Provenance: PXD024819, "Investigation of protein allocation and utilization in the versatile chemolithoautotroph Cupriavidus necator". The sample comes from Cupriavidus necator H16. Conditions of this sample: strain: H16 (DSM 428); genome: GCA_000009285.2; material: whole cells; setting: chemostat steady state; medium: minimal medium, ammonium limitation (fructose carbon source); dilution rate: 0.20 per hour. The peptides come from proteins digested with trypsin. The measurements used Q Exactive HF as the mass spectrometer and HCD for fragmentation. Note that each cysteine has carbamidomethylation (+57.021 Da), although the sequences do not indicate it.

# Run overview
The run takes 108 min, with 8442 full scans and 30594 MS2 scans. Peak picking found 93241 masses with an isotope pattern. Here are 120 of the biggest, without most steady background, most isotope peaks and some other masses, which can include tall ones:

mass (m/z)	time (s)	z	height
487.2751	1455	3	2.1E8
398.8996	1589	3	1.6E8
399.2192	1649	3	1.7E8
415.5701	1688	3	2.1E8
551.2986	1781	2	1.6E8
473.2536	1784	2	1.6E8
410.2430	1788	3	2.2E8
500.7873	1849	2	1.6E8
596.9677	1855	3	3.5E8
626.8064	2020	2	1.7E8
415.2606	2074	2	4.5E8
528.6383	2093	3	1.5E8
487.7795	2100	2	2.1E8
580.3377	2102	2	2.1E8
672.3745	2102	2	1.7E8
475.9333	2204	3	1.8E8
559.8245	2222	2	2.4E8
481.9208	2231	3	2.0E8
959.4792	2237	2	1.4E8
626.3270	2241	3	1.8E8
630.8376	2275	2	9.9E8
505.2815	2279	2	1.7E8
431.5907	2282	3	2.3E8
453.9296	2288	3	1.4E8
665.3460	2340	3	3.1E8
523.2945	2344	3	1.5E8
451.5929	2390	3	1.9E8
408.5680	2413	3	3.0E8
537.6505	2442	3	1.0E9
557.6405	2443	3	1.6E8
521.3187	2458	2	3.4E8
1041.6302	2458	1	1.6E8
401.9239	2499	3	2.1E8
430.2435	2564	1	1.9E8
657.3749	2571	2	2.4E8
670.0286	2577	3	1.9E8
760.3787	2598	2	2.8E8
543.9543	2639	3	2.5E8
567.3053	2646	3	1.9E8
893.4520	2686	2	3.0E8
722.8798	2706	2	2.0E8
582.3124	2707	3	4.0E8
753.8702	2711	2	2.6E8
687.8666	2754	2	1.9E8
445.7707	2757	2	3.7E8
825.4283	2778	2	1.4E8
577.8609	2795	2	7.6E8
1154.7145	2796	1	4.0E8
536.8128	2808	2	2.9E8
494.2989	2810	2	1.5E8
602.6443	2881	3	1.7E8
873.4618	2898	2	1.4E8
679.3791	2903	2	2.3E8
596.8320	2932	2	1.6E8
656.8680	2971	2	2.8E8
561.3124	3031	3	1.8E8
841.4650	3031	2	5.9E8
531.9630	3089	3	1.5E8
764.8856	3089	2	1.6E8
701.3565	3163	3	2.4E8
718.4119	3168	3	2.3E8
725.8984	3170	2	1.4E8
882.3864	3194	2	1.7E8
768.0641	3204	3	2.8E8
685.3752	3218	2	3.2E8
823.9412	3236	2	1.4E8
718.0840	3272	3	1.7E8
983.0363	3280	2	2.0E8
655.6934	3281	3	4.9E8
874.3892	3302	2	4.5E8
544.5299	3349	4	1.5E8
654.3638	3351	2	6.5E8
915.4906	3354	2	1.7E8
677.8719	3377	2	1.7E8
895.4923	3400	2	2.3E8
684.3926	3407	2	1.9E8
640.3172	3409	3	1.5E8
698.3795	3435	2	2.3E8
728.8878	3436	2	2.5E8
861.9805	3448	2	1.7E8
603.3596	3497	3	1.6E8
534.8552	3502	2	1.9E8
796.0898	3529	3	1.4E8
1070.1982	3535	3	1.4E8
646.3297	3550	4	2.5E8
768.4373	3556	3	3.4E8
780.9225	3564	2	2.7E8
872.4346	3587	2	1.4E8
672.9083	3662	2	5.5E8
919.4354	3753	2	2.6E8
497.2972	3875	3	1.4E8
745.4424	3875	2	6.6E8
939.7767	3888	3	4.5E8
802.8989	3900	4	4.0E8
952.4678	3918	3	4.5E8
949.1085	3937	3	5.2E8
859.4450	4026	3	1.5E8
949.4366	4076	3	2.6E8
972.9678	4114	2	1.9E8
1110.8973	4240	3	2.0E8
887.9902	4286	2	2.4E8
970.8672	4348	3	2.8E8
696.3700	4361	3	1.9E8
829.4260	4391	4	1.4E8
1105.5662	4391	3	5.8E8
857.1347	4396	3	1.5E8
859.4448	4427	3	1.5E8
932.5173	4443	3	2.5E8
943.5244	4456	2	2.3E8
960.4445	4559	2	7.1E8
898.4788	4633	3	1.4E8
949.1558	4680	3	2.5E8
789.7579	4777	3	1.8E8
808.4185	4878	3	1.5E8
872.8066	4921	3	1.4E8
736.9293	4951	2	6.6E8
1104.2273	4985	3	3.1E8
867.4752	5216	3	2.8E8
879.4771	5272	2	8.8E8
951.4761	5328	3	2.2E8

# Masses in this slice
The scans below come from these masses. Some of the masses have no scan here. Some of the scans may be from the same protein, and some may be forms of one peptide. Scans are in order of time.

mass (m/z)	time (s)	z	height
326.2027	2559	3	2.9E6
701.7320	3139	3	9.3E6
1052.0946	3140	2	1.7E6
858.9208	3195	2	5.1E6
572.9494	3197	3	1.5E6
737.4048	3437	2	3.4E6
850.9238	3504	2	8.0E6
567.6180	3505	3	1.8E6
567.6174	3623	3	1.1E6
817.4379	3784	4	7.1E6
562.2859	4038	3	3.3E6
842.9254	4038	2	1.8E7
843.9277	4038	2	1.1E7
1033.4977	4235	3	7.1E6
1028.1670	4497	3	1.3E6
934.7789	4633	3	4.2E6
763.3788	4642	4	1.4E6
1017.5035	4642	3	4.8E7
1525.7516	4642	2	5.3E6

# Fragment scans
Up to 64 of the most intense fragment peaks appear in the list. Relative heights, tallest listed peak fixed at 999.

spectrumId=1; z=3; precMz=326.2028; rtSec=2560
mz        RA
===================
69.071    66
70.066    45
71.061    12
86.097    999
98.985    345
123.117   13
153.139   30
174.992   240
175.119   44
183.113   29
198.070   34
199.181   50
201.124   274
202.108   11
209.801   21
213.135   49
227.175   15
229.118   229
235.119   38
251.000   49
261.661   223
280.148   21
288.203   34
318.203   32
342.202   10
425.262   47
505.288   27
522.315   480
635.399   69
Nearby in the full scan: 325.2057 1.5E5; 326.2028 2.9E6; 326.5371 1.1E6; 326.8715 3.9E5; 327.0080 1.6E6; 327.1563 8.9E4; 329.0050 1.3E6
Proposed peptide: IDLLPHLR, probability 99%
From: Hydrogenase maturation factor HypB (hypB, P31902)
Peak annotations:
imm. P	70.07
imm. L/I	86.10
y1	175.12
int. LL-CO	199.18
a2	201.12
y3^2	213.14
int. LL	227.18
b2	229.12
int. PH	235.12
y4^2	261.66
y2	288.20
y5^2	318.20
b3	342.20
y3	425.26
y4-NH3	505.29
y4	522.32
y5	635.40

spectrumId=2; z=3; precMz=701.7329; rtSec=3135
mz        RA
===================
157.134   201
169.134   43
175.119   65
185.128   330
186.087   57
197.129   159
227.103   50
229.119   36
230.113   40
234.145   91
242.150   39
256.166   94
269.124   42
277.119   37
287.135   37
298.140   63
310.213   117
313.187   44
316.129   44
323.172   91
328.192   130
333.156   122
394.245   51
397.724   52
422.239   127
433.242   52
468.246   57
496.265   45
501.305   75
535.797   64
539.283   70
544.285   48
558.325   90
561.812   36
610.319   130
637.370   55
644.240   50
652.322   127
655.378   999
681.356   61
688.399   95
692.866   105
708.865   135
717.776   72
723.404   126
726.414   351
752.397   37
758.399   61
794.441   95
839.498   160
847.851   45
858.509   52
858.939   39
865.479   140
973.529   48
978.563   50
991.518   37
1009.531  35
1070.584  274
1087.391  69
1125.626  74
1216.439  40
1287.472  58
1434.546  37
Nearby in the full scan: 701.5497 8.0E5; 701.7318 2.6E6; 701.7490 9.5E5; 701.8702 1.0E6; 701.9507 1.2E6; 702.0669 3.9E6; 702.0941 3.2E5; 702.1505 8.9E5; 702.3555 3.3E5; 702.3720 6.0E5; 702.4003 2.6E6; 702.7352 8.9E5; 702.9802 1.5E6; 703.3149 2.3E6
Proposed peptide: IAAPEAGIAALGTQLAPGPAVSK, probability 98%
From: Hydrogenase maturation factor HypB (hypB, P31902)
Peak annotations:
a2	157.13
b2	185.13
int. PE	227.10
int. TQ	230.11
y2	234.15
y5-H2O^2	242.15
b3	256.17
int. GTQ-H2O	269.12
int. GTQ	287.14
int. APE	298.14
int. QLA	313.19
int. APGP	323.17
y7^2	328.19
int. PGPAV	422.24
int. PEAGI	468.25
y5	501.31
int. PEAGIA	539.28
y6	558.33
b7	610.32
y7-H2O	637.37
y7	655.38
b8	723.40
y8	726.41
b9	794.44
y9	839.50
b10	865.48
b11	978.56
y12	1125.63

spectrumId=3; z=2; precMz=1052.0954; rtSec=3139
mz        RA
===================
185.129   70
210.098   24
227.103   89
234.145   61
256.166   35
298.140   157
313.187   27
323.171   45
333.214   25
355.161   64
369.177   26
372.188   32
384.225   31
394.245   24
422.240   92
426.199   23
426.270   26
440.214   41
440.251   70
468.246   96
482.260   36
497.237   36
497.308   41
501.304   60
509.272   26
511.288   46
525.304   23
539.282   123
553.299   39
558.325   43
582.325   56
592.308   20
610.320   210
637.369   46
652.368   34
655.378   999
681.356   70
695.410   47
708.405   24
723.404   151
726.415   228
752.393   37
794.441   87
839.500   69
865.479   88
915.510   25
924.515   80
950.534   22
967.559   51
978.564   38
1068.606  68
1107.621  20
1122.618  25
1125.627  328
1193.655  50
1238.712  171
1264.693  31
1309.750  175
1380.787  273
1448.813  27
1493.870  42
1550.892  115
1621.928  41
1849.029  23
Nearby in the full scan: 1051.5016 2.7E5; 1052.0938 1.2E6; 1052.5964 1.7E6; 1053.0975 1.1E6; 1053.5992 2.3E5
The same neutral mass as scan 2, at another charge and at about the same time. Shared peaks include that scan's b11, y2, y5, y6, y7, y8, y9 and y12.
Proposed peptide: IAAPEAGIAALGTQLAPGPAVSK, probability 99%
From: Hydrogenase maturation factor HypB (hypB, P31902)
Peak annotations:
b2	185.13
int. PE	227.10
y2	234.15
b3	256.17
int. APE	298.14
int. QLA	313.19
int. APGP	323.17
y3	333.21
int. PEAG	355.16
int. AAPE	369.18
int. PGPAV	422.24
int. PEAGI	468.25
b5	482.26
y5	501.30
int. PGPAVS	509.27
a6	525.30
int. PEAGIA	539.28
b6	553.30
y6	558.33
a7	582.33
b7-H2O	592.31
b7	610.32
y7-H2O	637.37
y7	655.38
a8	695.41
y8-H2O	708.41
b8	723.40
y8	726.42
b9	794.44
y9	839.50
b10	865.48
y20-H2O^2	915.51
y20^2	924.52
y10-NH3	950.53
y10	967.56
b11	978.56
y11	1068.61
y12-H2O	1107.62
y12	1125.63
y13	1238.71
b14	1264.69
y14	1309.75
y15	1380.79
b16	1448.81
y16	1493.87
y17	1550.89
y18	1621.93

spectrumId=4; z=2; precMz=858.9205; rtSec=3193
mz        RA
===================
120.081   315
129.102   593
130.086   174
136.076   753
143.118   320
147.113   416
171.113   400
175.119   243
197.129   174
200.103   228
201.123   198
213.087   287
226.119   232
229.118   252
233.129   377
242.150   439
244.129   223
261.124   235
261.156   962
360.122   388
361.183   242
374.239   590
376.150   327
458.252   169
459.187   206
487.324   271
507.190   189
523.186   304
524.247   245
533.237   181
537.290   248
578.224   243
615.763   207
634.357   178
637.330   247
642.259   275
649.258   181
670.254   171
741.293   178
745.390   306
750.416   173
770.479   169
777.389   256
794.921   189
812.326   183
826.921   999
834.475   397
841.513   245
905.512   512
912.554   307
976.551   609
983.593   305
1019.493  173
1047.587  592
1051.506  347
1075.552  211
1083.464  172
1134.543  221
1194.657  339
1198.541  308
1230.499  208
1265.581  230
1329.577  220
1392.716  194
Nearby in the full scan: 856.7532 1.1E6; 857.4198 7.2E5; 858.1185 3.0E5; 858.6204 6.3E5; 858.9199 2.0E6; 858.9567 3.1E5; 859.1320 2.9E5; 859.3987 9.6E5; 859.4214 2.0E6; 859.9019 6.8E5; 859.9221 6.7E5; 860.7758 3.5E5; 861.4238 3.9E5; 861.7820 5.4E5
Proposed peptide: YPDM[+15.9949]FAAASLM[+15.9949]ILNK, probability 99%
From: Hydrogenase maturation factor HypB (hypB, P31902)
Peak annotations:
imm. F	120.08
y1-H2O	129.10
y1-NH3	130.09
imm. Y	136.08
y1	147.11
int. SL	201.12
int. PD	213.09
a2	233.13
y2-NH3	244.13
b2	261.12
y2	261.16
int. PDM[+15.9949]	360.12
y3	374.24
b3	376.15
b4-CH4SO	459.19
y4	487.32
int. PDM[+15.9949]F	507.19
b4	523.19
int. PDM[+15.9949]FA	578.22
y5	634.36
a5	642.26
b5	670.25
b6	741.29
y14-CH4SO^2	745.39
y7-CH4SO	770.48
y14^2	777.39
b7	812.33
precursor-CH4SO^2	826.92
y7	834.48
y8-CH4SO	841.51
y8	905.51
y9-CH4SO	912.55
y9	976.55
y10-CH4SO	983.59
y10	1047.59
y11	1194.66
y13-CH4SO	1392.72
Apparently also in the isolation window: AVAFM[+15.9949]MDDALLYGER, charge 2, m/z 859.40; its peaks: b2 171.11, y1 175.12, b3 242.15, y3 361.18, y4 524.25, y5 637.33, y6 750.42, y9 1051.51, y11 1329.58

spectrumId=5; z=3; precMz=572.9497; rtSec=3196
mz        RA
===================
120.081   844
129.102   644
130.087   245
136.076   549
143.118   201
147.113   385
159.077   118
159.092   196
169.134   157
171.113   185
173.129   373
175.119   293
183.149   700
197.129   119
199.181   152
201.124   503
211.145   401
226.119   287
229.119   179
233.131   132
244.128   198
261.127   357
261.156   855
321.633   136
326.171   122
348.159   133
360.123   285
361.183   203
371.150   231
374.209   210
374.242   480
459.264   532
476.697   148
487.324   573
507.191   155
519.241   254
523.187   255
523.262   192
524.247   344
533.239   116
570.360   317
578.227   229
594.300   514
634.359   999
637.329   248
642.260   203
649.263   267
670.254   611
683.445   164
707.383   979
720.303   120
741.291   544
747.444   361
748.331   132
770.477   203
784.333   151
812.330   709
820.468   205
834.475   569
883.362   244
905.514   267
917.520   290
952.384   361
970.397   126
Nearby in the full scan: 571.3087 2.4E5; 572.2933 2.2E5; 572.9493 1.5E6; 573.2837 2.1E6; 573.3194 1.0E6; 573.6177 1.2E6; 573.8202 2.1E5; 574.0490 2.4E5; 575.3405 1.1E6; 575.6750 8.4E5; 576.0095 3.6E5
Same neutral mass as scan 4, in a different charge state and at about the same time. The peaks in common include that scan's b7, y1, y2, y3, y4, y5, y7 and y8.
Proposed peptide: YPDM[+15.9949]FAAASLM[+15.9949]ILNK, probability 90% / PYDM[+15.9949]FAAASLM[+15.9949]ILNK, probability 10%
From: Hydrogenase maturation factor HypB (hypB, P31902)
Peak annotations (top candidate):
imm. F	120.08
y1-H2O	129.10
y1-NH3	130.09
imm. Y	136.08
y1	147.11
int. AS	159.08
int. SL-CO	173.13
int. SL	201.12
a2	233.13
y2-NH3	244.13
int. LM[+15.9949]	261.13
y2	261.16
a3	348.16
int. PDM[+15.9949]	360.12
int. LM[+15.9949]I	374.21
y3	374.24
y4	487.32
int. PDM[+15.9949]F	507.19
b4	523.19
y5-CH4SO	570.36
int. PDM[+15.9949]FA	578.23
y5	634.36
a5	642.26
int. PDM[+15.9949]FAA	649.26
b5	670.25
y6-CH4SO	683.45
b6	741.29
y6	747.44
b7-CH4SO	748.33
y7-CH4SO	770.48
a7	784.33
b7	812.33
y7	834.48
b8	883.36
y8	905.51
b9-H2O	952.38
b9	970.40

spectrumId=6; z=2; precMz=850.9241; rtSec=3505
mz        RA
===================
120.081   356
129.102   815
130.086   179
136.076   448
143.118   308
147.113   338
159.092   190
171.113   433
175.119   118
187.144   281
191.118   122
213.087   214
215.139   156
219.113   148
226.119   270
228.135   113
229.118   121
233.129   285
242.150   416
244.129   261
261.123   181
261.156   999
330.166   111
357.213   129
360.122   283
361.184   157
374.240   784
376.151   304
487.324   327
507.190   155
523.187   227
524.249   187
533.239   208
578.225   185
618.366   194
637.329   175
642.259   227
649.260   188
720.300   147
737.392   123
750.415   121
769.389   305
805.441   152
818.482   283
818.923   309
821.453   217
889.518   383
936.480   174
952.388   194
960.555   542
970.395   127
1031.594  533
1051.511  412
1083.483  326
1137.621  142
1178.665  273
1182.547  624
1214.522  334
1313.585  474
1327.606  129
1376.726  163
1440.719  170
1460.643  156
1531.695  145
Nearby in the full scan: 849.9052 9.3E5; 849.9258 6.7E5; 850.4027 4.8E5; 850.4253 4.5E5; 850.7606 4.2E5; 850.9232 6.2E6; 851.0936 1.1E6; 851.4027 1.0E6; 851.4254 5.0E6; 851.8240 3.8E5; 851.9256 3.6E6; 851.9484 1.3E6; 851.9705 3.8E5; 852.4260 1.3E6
Relative to scan 4, this peptide measures about 15.99 Da lighter. Shared peaks include scan 4's b2, b3, b4, y1, y2, y3 and y4. Shifted by that mass: that scan's y5 to 618.37, y7 to 818.48, y8 to 889.52, y9 to 960.56, y10 to 1031.59.
Proposed peptide: YPDM[+15.9949]FAAASLMILNK, probability 99%
From: Hydrogenase maturation factor HypB (hypB, P31902)
Peak annotations:
imm. F	120.08
y1-H2O	129.10
y1-NH3	130.09
imm. Y	136.08
y1	147.11
int. FA-CO	191.12
int. PD	213.09
int. FA	219.11
int. LN	228.14
a2	233.13
y2-NH3	244.13
b2	261.12
y2	261.16
y3-NH3	357.21
int. PDM[+15.9949]	360.12
y3	374.24
b3	376.15
y4	487.32
int. PDM[+15.9949]F	507.19
b4	523.19
int. PDM[+15.9949]FA	578.23
y5	618.37
y14-CH4SO^2	737.39
y14^2	769.39
y7	818.48
precursor-CH4SO^2	818.92
y8	889.52
b9-H2O	952.39
y9	960.56
b9	970.40
y10	1031.59
b10	1083.48
y11	1178.67
b11	1214.52
b12	1327.61
y13-CH4SO	1376.73
y13	1440.72
Apparently also in the isolation window: AVAFMMDDALLYGER, charge 2, m/z 851.40; its peaks: b2 171.11, y1 175.12, b3 242.15, y3 361.18, y4 524.25, y5 637.33, y6 750.42, y7 821.45, y8 936.48, y9 1051.51, y10 1182.55, y11 1313.59, y13 1531.70

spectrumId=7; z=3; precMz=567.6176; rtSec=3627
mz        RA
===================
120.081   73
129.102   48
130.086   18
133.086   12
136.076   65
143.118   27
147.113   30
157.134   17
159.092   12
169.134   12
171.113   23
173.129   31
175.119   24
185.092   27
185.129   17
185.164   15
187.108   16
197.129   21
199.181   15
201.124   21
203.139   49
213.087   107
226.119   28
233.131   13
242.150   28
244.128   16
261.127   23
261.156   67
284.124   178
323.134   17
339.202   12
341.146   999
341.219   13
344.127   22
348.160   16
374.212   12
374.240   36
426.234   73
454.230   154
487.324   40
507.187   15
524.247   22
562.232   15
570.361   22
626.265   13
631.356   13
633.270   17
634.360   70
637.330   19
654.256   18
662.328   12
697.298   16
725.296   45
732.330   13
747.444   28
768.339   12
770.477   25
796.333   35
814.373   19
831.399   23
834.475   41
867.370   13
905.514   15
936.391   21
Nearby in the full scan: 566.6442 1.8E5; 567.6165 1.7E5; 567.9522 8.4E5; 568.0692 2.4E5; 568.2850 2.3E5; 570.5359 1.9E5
Same neutral mass as scan 6, in a different charge state, but 2 min later. A modification may sit on another residue here, which would move the fragments between the two sites. Shared peaks include that scan's y1, y2, y3 and y4.
Proposed peptide: YPDMFAAASLM[+15.9949]ILNK, probability 99%
From: Hydrogenase maturation factor HypB (hypB, P31902)
Peak annotations:
imm. F	120.08
y1-H2O	129.10
y1-NH3	130.09
imm. Y	136.08
y1	147.11
a2	233.13
y2-NH3	244.13
y2	261.16
int. ILN	341.22
int. PDM	344.13
int. SLM[+15.9949]	348.16
int. LM[+15.9949]I	374.21
y3	374.24
y4	487.32
b4	507.19
int. PDMFA	562.23
y5-CH4SO	570.36
a5	626.27
int. PDMFAA	633.27
y5	634.36
b5	654.26
a6	697.30
b6	725.30
y6	747.44
a7	768.34
y7-CH4SO	770.48
b7	796.33
y7	834.48
b8	867.37
y8	905.51
b9-H2O	936.39

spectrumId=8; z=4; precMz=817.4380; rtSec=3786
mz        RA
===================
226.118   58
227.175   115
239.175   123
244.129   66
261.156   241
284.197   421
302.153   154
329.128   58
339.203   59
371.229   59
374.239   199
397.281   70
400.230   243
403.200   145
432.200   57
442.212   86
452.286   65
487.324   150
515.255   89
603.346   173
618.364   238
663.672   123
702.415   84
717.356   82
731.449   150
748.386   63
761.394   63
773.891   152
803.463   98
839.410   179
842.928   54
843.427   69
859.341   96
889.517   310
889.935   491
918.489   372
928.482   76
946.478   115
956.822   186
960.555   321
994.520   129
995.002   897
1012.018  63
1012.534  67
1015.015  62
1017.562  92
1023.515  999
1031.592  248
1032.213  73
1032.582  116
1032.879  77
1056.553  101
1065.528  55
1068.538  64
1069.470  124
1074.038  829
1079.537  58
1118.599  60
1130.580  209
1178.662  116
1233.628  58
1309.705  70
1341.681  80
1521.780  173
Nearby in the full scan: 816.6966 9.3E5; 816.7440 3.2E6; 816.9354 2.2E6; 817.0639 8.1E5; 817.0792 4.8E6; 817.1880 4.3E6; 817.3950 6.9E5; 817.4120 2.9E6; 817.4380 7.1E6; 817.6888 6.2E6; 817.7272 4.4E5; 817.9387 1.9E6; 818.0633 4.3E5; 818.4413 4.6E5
Proposed peptide: VAILSVTEGEDKPLKYPDMFAAASLMILNK isolated at M+2, probability 99%
From: Hydrogenase maturation factor HypB (hypB, P31902)
Peak annotations:
y2-NH3	244.13
y2	261.16
b3	284.20
y3	374.24
b4	397.28
int. ASLM	403.20
y4	487.32
y5	618.36
y6	731.45
y14^2	761.39
y15^2	842.93
y15^2 M+1	843.43
y8	889.52
y26^3	956.82
y9	960.56
y27^3	994.52
y10	1031.59
y28^3	1032.21
y11	1178.66
y12	1309.71
y24^2	1341.68
y14	1521.78

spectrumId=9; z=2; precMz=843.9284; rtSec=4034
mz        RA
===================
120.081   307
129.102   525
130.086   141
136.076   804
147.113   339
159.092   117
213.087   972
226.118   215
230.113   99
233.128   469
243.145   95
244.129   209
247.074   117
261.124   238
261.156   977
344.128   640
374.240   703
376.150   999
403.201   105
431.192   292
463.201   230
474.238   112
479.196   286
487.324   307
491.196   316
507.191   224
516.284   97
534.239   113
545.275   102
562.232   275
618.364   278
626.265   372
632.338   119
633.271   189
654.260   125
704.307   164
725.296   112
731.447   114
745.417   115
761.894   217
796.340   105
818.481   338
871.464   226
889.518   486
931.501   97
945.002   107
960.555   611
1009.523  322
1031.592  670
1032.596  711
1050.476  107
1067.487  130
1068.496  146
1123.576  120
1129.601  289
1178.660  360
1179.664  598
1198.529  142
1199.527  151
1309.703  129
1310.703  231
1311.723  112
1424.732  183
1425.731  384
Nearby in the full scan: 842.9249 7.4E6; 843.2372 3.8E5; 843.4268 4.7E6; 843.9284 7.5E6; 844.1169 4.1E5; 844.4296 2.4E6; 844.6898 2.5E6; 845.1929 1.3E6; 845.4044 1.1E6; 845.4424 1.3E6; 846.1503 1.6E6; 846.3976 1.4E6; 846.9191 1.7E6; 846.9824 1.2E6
Proposed peptide: YPDMFAAASLMILNK isolated at M+2, probability 98%
From: Hydrogenase maturation factor HypB (hypB, P31902)
Peak annotations:
imm. F	120.08
y1-H2O	129.10
y1-NH3	130.09
imm. Y	136.08
y1	147.11
int. PD	213.09
int. AAS	230.11
a2	233.13
y2-H2O	243.15
y2-NH3	244.13
int. DM	247.07
b2	261.12
y2	261.16
int. PDM	344.13
y3	374.24
b3	376.15
int. ASLM	403.20
a4	479.20
y4	487.32
int. PDMF	491.20
b4	507.19
int. PDMFA	562.23
y5	618.36
a5	626.27
int. PDMFAA	633.27
b5	654.26
b6	725.30
y6	731.45
b7	796.34
y7	818.48
y8	889.52
y9	960.56
y10	1031.59
y10 M+1	1032.60
b10	1067.49
b10 M+1	1068.50
y11	1178.66
y11 M+1	1179.66
b11	1198.53
b11 M+1	1199.53
y12	1309.70
y12 M+1	1310.70
y13	1424.73
y13 M+1	1425.73

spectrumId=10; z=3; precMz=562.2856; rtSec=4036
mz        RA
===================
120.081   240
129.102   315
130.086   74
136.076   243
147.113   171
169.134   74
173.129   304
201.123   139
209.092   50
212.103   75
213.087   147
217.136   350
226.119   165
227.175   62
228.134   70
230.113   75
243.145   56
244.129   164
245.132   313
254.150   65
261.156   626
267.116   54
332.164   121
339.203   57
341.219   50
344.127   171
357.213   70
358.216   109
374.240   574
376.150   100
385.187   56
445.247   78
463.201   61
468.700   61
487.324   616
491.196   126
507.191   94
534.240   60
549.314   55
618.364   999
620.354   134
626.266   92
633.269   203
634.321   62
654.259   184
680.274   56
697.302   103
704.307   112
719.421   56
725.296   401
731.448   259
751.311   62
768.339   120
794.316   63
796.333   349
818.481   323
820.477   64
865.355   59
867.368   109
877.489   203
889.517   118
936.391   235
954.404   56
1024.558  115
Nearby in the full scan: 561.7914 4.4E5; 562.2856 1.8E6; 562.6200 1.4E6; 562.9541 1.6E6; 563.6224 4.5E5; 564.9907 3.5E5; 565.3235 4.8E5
Relative to scan 7, this peptide measures about 16.00 Da lighter. The peaks in common include that scan's b5, b6, b7, b8, y1, y2, y3 and y4. Moved by the same mass: that scan's y5 to 618.36, y6 to 731.45, y7 to 818.48, y8 to 889.52.
Proposed peptide: YPDMFAAASLMILNK, probability 95%
From: Hydrogenase maturation factor HypB (hypB, P31902)
Peak annotations:
imm. F	120.08
y1-H2O	129.10
y1-NH3	130.09
imm. Y	136.08
y1	147.11
int. SL-CO	173.13
int. SL	201.12
int. AAS-H2O	212.10
int. PD	213.09
int. LM-CO	217.14
int. IL	227.18
int. LN	228.13
int. AAS	230.11
y2-H2O	243.15
y2-NH3	244.13
int. LM	245.13
y2	261.16
int. SLM	332.16
int. ILN	341.22
int. PDM	344.13
y3-NH3	357.21
int. LMI	358.22
y3	374.24
b3	376.15
int. SLMI	445.25
y4	487.32
int. PDMF	491.20
b4	507.19
y5	618.36
a5	626.27
int. PDMFAA	633.27
b5	654.26
a6	697.30
b6	725.30
y6	731.45
a7	768.34
b7	796.33
y7	818.48
b8	867.37
y8	889.52
b9-H2O	936.39
b9	954.40

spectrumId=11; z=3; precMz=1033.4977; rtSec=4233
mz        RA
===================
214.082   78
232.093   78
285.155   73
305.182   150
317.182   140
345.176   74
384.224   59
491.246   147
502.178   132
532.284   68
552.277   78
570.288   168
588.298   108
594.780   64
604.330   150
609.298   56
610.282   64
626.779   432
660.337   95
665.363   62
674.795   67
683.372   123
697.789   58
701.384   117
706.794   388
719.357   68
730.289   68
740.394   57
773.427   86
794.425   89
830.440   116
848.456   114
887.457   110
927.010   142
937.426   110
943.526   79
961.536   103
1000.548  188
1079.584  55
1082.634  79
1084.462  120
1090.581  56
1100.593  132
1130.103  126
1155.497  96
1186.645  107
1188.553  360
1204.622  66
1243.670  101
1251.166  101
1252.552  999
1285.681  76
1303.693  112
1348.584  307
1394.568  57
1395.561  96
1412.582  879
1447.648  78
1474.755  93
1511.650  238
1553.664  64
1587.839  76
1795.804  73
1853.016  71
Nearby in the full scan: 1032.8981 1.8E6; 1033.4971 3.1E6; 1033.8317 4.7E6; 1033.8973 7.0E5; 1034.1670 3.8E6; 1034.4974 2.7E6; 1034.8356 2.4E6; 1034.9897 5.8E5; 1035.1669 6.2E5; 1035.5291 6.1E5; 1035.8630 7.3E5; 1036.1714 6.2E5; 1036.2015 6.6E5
Proposed peptide: SSGIGSVLFIENVGNLVCPAM[+15.9949]W[+31.9898]DLGESAK, probability 90%
From: Hydrogenase maturation factor HypB (hypB, P31902)
Peak annotations:
b3-H2O	214.08
b3	232.09
int. GNL	285.16
y3	305.18
a4	317.18
b4	345.18
int. VGNL	384.22
y5	491.25
b7-H2O	570.29
b7	588.30
y11-CH4SO^2	594.78
y6	604.33
y11^2	626.78
y12-CH4SO^2	674.80
b8-H2O	683.37
y12-H2O^2	697.79
b8	701.38
y12^2	706.79
y7	719.36
b9-H2O	830.44
b9	848.46
y8	937.43
b10-H2O	943.53
b10	961.54
y9	1084.46
b11	1090.58
y10	1155.50
y11-CH4SO	1188.55
b12	1204.62
y11	1252.55
b13-H2O	1285.68
b13	1303.69
y12-CH4SO	1348.58
y12-H2O	1394.57
y12-NH3	1395.56
y12	1412.58
y13-CH4SO	1447.65
b15	1474.76
y13	1511.65
b16	1587.84
y16	1795.80

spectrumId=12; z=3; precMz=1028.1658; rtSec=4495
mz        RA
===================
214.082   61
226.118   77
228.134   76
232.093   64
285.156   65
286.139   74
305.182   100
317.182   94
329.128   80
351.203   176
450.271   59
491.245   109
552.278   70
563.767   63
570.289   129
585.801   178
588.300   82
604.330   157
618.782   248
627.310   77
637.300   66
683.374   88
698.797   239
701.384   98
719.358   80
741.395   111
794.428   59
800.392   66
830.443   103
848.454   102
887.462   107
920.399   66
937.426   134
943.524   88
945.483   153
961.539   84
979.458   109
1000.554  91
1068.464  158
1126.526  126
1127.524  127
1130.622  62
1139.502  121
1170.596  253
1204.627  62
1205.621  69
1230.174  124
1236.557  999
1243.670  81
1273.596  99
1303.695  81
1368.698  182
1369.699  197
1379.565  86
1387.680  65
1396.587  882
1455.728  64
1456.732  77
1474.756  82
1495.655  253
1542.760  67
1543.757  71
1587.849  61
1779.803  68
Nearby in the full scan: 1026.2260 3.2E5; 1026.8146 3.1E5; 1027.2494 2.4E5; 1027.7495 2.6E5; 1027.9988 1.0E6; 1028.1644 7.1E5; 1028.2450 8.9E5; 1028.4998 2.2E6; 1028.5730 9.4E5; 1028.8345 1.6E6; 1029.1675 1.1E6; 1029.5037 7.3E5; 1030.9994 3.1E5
Relative to scan 11, the neutral mass is about 16.00 Da lighter. The peaks in common include that scan's b13, b15, b16, y3, y5, y6, y7 and y8. Shifted by that mass, divided by the ion's charge: that scan's y9 to 1068.46, y10 to 1139.50, y11 to 1236.56, y11^2 to 618.78, y12 to 1396.59.
Proposed peptide: SSGIGSVLFIENVGNLVCPAMW[+31.9898]DLGESAK, probability 90%
From: Hydrogenase maturation factor HypB (hypB, P31902)
Peak annotations:
b3-H2O	214.08
int. NL	228.13
b3	232.09
int. GNL	285.16
int. DLG	286.14
y3	305.18
int. CPA	329.13
y5	491.25
b7-H2O	570.29
b7	588.30
y6	604.33
y11^2	618.78
b8-H2O	683.37
y12^2	698.80
b8	701.38
y7	719.36
b9-H2O	830.44
b9	848.45
y8-NH3	920.40
y8	937.43
b10-H2O	943.52
b10	961.54
y9	1068.46
y10	1139.50
b12	1204.63
b12 M+1	1205.62
y11	1236.56
b13	1303.70
y12-NH3	1379.57
y12	1396.59
b15-H2O	1456.73
b15	1474.76
y13	1495.66
b16	1587.85
y16	1779.80

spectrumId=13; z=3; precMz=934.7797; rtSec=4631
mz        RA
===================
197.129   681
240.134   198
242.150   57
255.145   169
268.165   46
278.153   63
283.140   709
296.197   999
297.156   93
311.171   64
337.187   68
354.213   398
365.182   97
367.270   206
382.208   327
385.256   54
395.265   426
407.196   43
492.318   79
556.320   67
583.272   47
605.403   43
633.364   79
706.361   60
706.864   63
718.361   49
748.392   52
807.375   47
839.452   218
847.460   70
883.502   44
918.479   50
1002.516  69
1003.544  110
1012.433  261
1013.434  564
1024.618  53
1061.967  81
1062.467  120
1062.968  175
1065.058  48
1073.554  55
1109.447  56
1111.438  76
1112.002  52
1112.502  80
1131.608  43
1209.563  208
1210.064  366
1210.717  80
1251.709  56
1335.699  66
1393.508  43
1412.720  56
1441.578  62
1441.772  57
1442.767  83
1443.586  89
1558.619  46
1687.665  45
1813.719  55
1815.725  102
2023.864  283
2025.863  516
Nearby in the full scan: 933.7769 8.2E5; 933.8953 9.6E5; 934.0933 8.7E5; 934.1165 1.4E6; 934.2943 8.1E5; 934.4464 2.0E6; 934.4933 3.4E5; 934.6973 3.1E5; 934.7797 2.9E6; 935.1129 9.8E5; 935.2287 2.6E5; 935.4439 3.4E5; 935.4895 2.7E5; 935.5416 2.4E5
Proposed peptide: unidentified

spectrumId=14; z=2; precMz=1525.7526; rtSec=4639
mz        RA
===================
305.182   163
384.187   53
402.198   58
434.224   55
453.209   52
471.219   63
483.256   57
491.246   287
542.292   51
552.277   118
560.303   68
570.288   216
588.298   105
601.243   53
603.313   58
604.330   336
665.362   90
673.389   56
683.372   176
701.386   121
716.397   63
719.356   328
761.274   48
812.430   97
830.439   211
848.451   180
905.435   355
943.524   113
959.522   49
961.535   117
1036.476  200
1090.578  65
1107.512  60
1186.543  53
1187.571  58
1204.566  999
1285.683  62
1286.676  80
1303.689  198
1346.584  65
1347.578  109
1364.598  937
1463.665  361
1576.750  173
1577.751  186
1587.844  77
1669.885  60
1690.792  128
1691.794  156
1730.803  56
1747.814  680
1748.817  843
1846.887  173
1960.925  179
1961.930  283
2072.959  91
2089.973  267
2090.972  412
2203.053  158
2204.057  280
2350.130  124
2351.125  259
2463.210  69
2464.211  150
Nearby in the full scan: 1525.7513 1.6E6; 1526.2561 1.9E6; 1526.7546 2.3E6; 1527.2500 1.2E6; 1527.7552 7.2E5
Relative to scan 12, this peptide measures about 31.98 Da lighter. Shared peaks include scan 12's b9, b10, b13, b16, y3, y5, y6 and y7. Shifted by that mass: scan 12's y8 to 905.44, y9 to 1036.48, y10 to 1107.51, y11 to 1204.57, y12 to 1364.60.
Proposed peptide: SSGIGSVLFIENVGNLVCPAMWDLGESAK, probability 99%
From: Hydrogenase maturation factor HypB (hypB, P31902)
Peak annotations:
y3	305.18
b5-H2O	384.19
b5	402.20
y4	434.22
b6-H2O	471.22
y5	491.25
a7	560.30
b7-H2O	570.29
b7	588.30
int. PAMWD	601.24
y6	604.33
a8	673.39
b8-H2O	683.37
b8	701.39
y7	719.36
b9-H2O	830.44
b9	848.45
y8	905.44
b10-H2O	943.52
b10	961.54
y9	1036.48
b11	1090.58
y10	1107.51
y11	1204.57
b13-H2O	1285.68
b13-H2O M+1	1286.68
b13	1303.69
y12-H2O	1346.58
y12-NH3	1347.58
y12	1364.60
y13	1463.67
y14	1576.75
y14 M+1	1577.75
b16	1587.84
b17-NH3	1669.89
y15	1690.79
y15 M+1	1691.79
y16	1747.81
y16 M+1	1748.82
y17	1846.89
y18	1960.93
y18 M+1	1961.93
y19-NH3	2072.96
y19	2089.97
y19 M+1	2090.97
y20	2203.05
y20 M+1	2204.06
y21	2350.13
y21 M+1	2351.13
y22	2463.21
y22 M+1	2464.21

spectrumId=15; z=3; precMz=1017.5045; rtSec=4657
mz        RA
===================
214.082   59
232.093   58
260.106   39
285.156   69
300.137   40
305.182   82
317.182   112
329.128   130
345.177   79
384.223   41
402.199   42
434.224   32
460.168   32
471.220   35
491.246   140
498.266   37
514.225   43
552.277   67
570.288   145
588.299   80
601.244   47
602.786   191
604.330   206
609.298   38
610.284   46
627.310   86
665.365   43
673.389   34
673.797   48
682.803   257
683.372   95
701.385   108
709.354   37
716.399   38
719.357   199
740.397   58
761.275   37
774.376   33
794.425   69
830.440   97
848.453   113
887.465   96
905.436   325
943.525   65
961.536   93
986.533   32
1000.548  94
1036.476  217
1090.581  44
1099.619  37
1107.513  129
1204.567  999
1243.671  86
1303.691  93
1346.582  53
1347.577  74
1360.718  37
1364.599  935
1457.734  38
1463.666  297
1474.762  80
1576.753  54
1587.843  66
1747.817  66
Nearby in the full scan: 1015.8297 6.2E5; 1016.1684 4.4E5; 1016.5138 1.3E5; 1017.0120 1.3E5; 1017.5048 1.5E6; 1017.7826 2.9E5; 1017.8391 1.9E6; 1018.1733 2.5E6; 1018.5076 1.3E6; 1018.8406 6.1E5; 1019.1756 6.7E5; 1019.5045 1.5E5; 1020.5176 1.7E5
The same neutral mass as scan 14, in a different charge state and at about the same time. Shared peaks include scan 14's y8, y9, y10, y11, y12, y13, y14 and y16.
Proposed peptide: SSGIGSVLFIENVGNLVCPAMWDLGESAK, probability 99%
From: Hydrogenase maturation factor HypB (hypB, P31902)
Peak annotations:
b3-H2O	214.08
b3	232.09
int. VC	260.11
int. GNL	285.16
int. PAM	300.14
y3	305.18
a4	317.18
int. CPA	329.13
b4	345.18
int. VGNL	384.22
b5	402.20
y4	434.22
int. CPAM	460.17
b6-H2O	471.22
y5	491.25
b7-H2O	570.29
b7	588.30
int. PAMWD	601.24
y11^2	602.79
y6	604.33
a8	673.39
y12-H2O^2	673.80
y12^2	682.80
b8-H2O	683.37
b8	701.39
y7	719.36
b9-H2O	830.44
b9	848.45
y8	905.44
b10-H2O	943.53
b10	961.54
y9	1036.48
b11	1090.58
y10	1107.51
y11	1204.57
b13	1303.69
y12-H2O	1346.58
y12-NH3	1347.58
b14	1360.72
y12	1364.60
b15-NH3	1457.73
y13	1463.67
b15	1474.76
y14	1576.75
b16	1587.84
y16	1747.82

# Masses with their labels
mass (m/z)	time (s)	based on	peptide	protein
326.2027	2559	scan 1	IDLLPHLR	hypB
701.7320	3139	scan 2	IAAPEAGIAALGTQLAPGPAVSK	hypB
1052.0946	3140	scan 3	IAAPEAGIAALGTQLAPGPAVSK	hypB
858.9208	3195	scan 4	YPDM[+15.9949]FAAASLM[+15.9949]ILNK	hypB
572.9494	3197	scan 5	YPDM[+15.9949]FAAASLM[+15.9949]ILNK	hypB
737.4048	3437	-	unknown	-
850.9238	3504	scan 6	YPDM[+15.9949]FAAASLMILNK	hypB
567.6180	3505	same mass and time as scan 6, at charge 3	YPDM[+15.9949]FAAASLMILNK	hypB
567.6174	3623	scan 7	YPDMFAAASLM[+15.9949]ILNK	hypB
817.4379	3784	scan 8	VAILSVTEGEDKPLKYPDMFAAASLMILNK isolated at M+2	hypB
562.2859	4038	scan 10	YPDMFAAASLMILNK	hypB
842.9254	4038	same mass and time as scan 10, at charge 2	YPDMFAAASLMILNK	hypB
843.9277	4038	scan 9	YPDMFAAASLMILNK isolated at M+2	hypB
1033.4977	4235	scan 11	SSGIGSVLFIENVGNLVCPAM[+15.9949]W[+31.9898]DLGESAK	hypB
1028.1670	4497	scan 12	SSGIGSVLFIENVGNLVCPAMW[+31.9898]DLGESAK	hypB
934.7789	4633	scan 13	unknown	-
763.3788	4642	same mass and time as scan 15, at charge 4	SSGIGSVLFIENVGNLVCPAMWDLGESAK	hypB
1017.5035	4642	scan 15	SSGIGSVLFIENVGNLVCPAMWDLGESAK	hypB
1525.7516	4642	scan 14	SSGIGSVLFIENVGNLVCPAMWDLGESAK	hypB

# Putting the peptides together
- Scans 1, 2, 3, 4, 5, 6, 7, 8, 9, 10, 11, 12, 14 and 15: 5 peptides of Hydrogenase maturation factor HypB (hypB, P31902). These scans cover residues 214-280 and 337-359 of its 361 residues.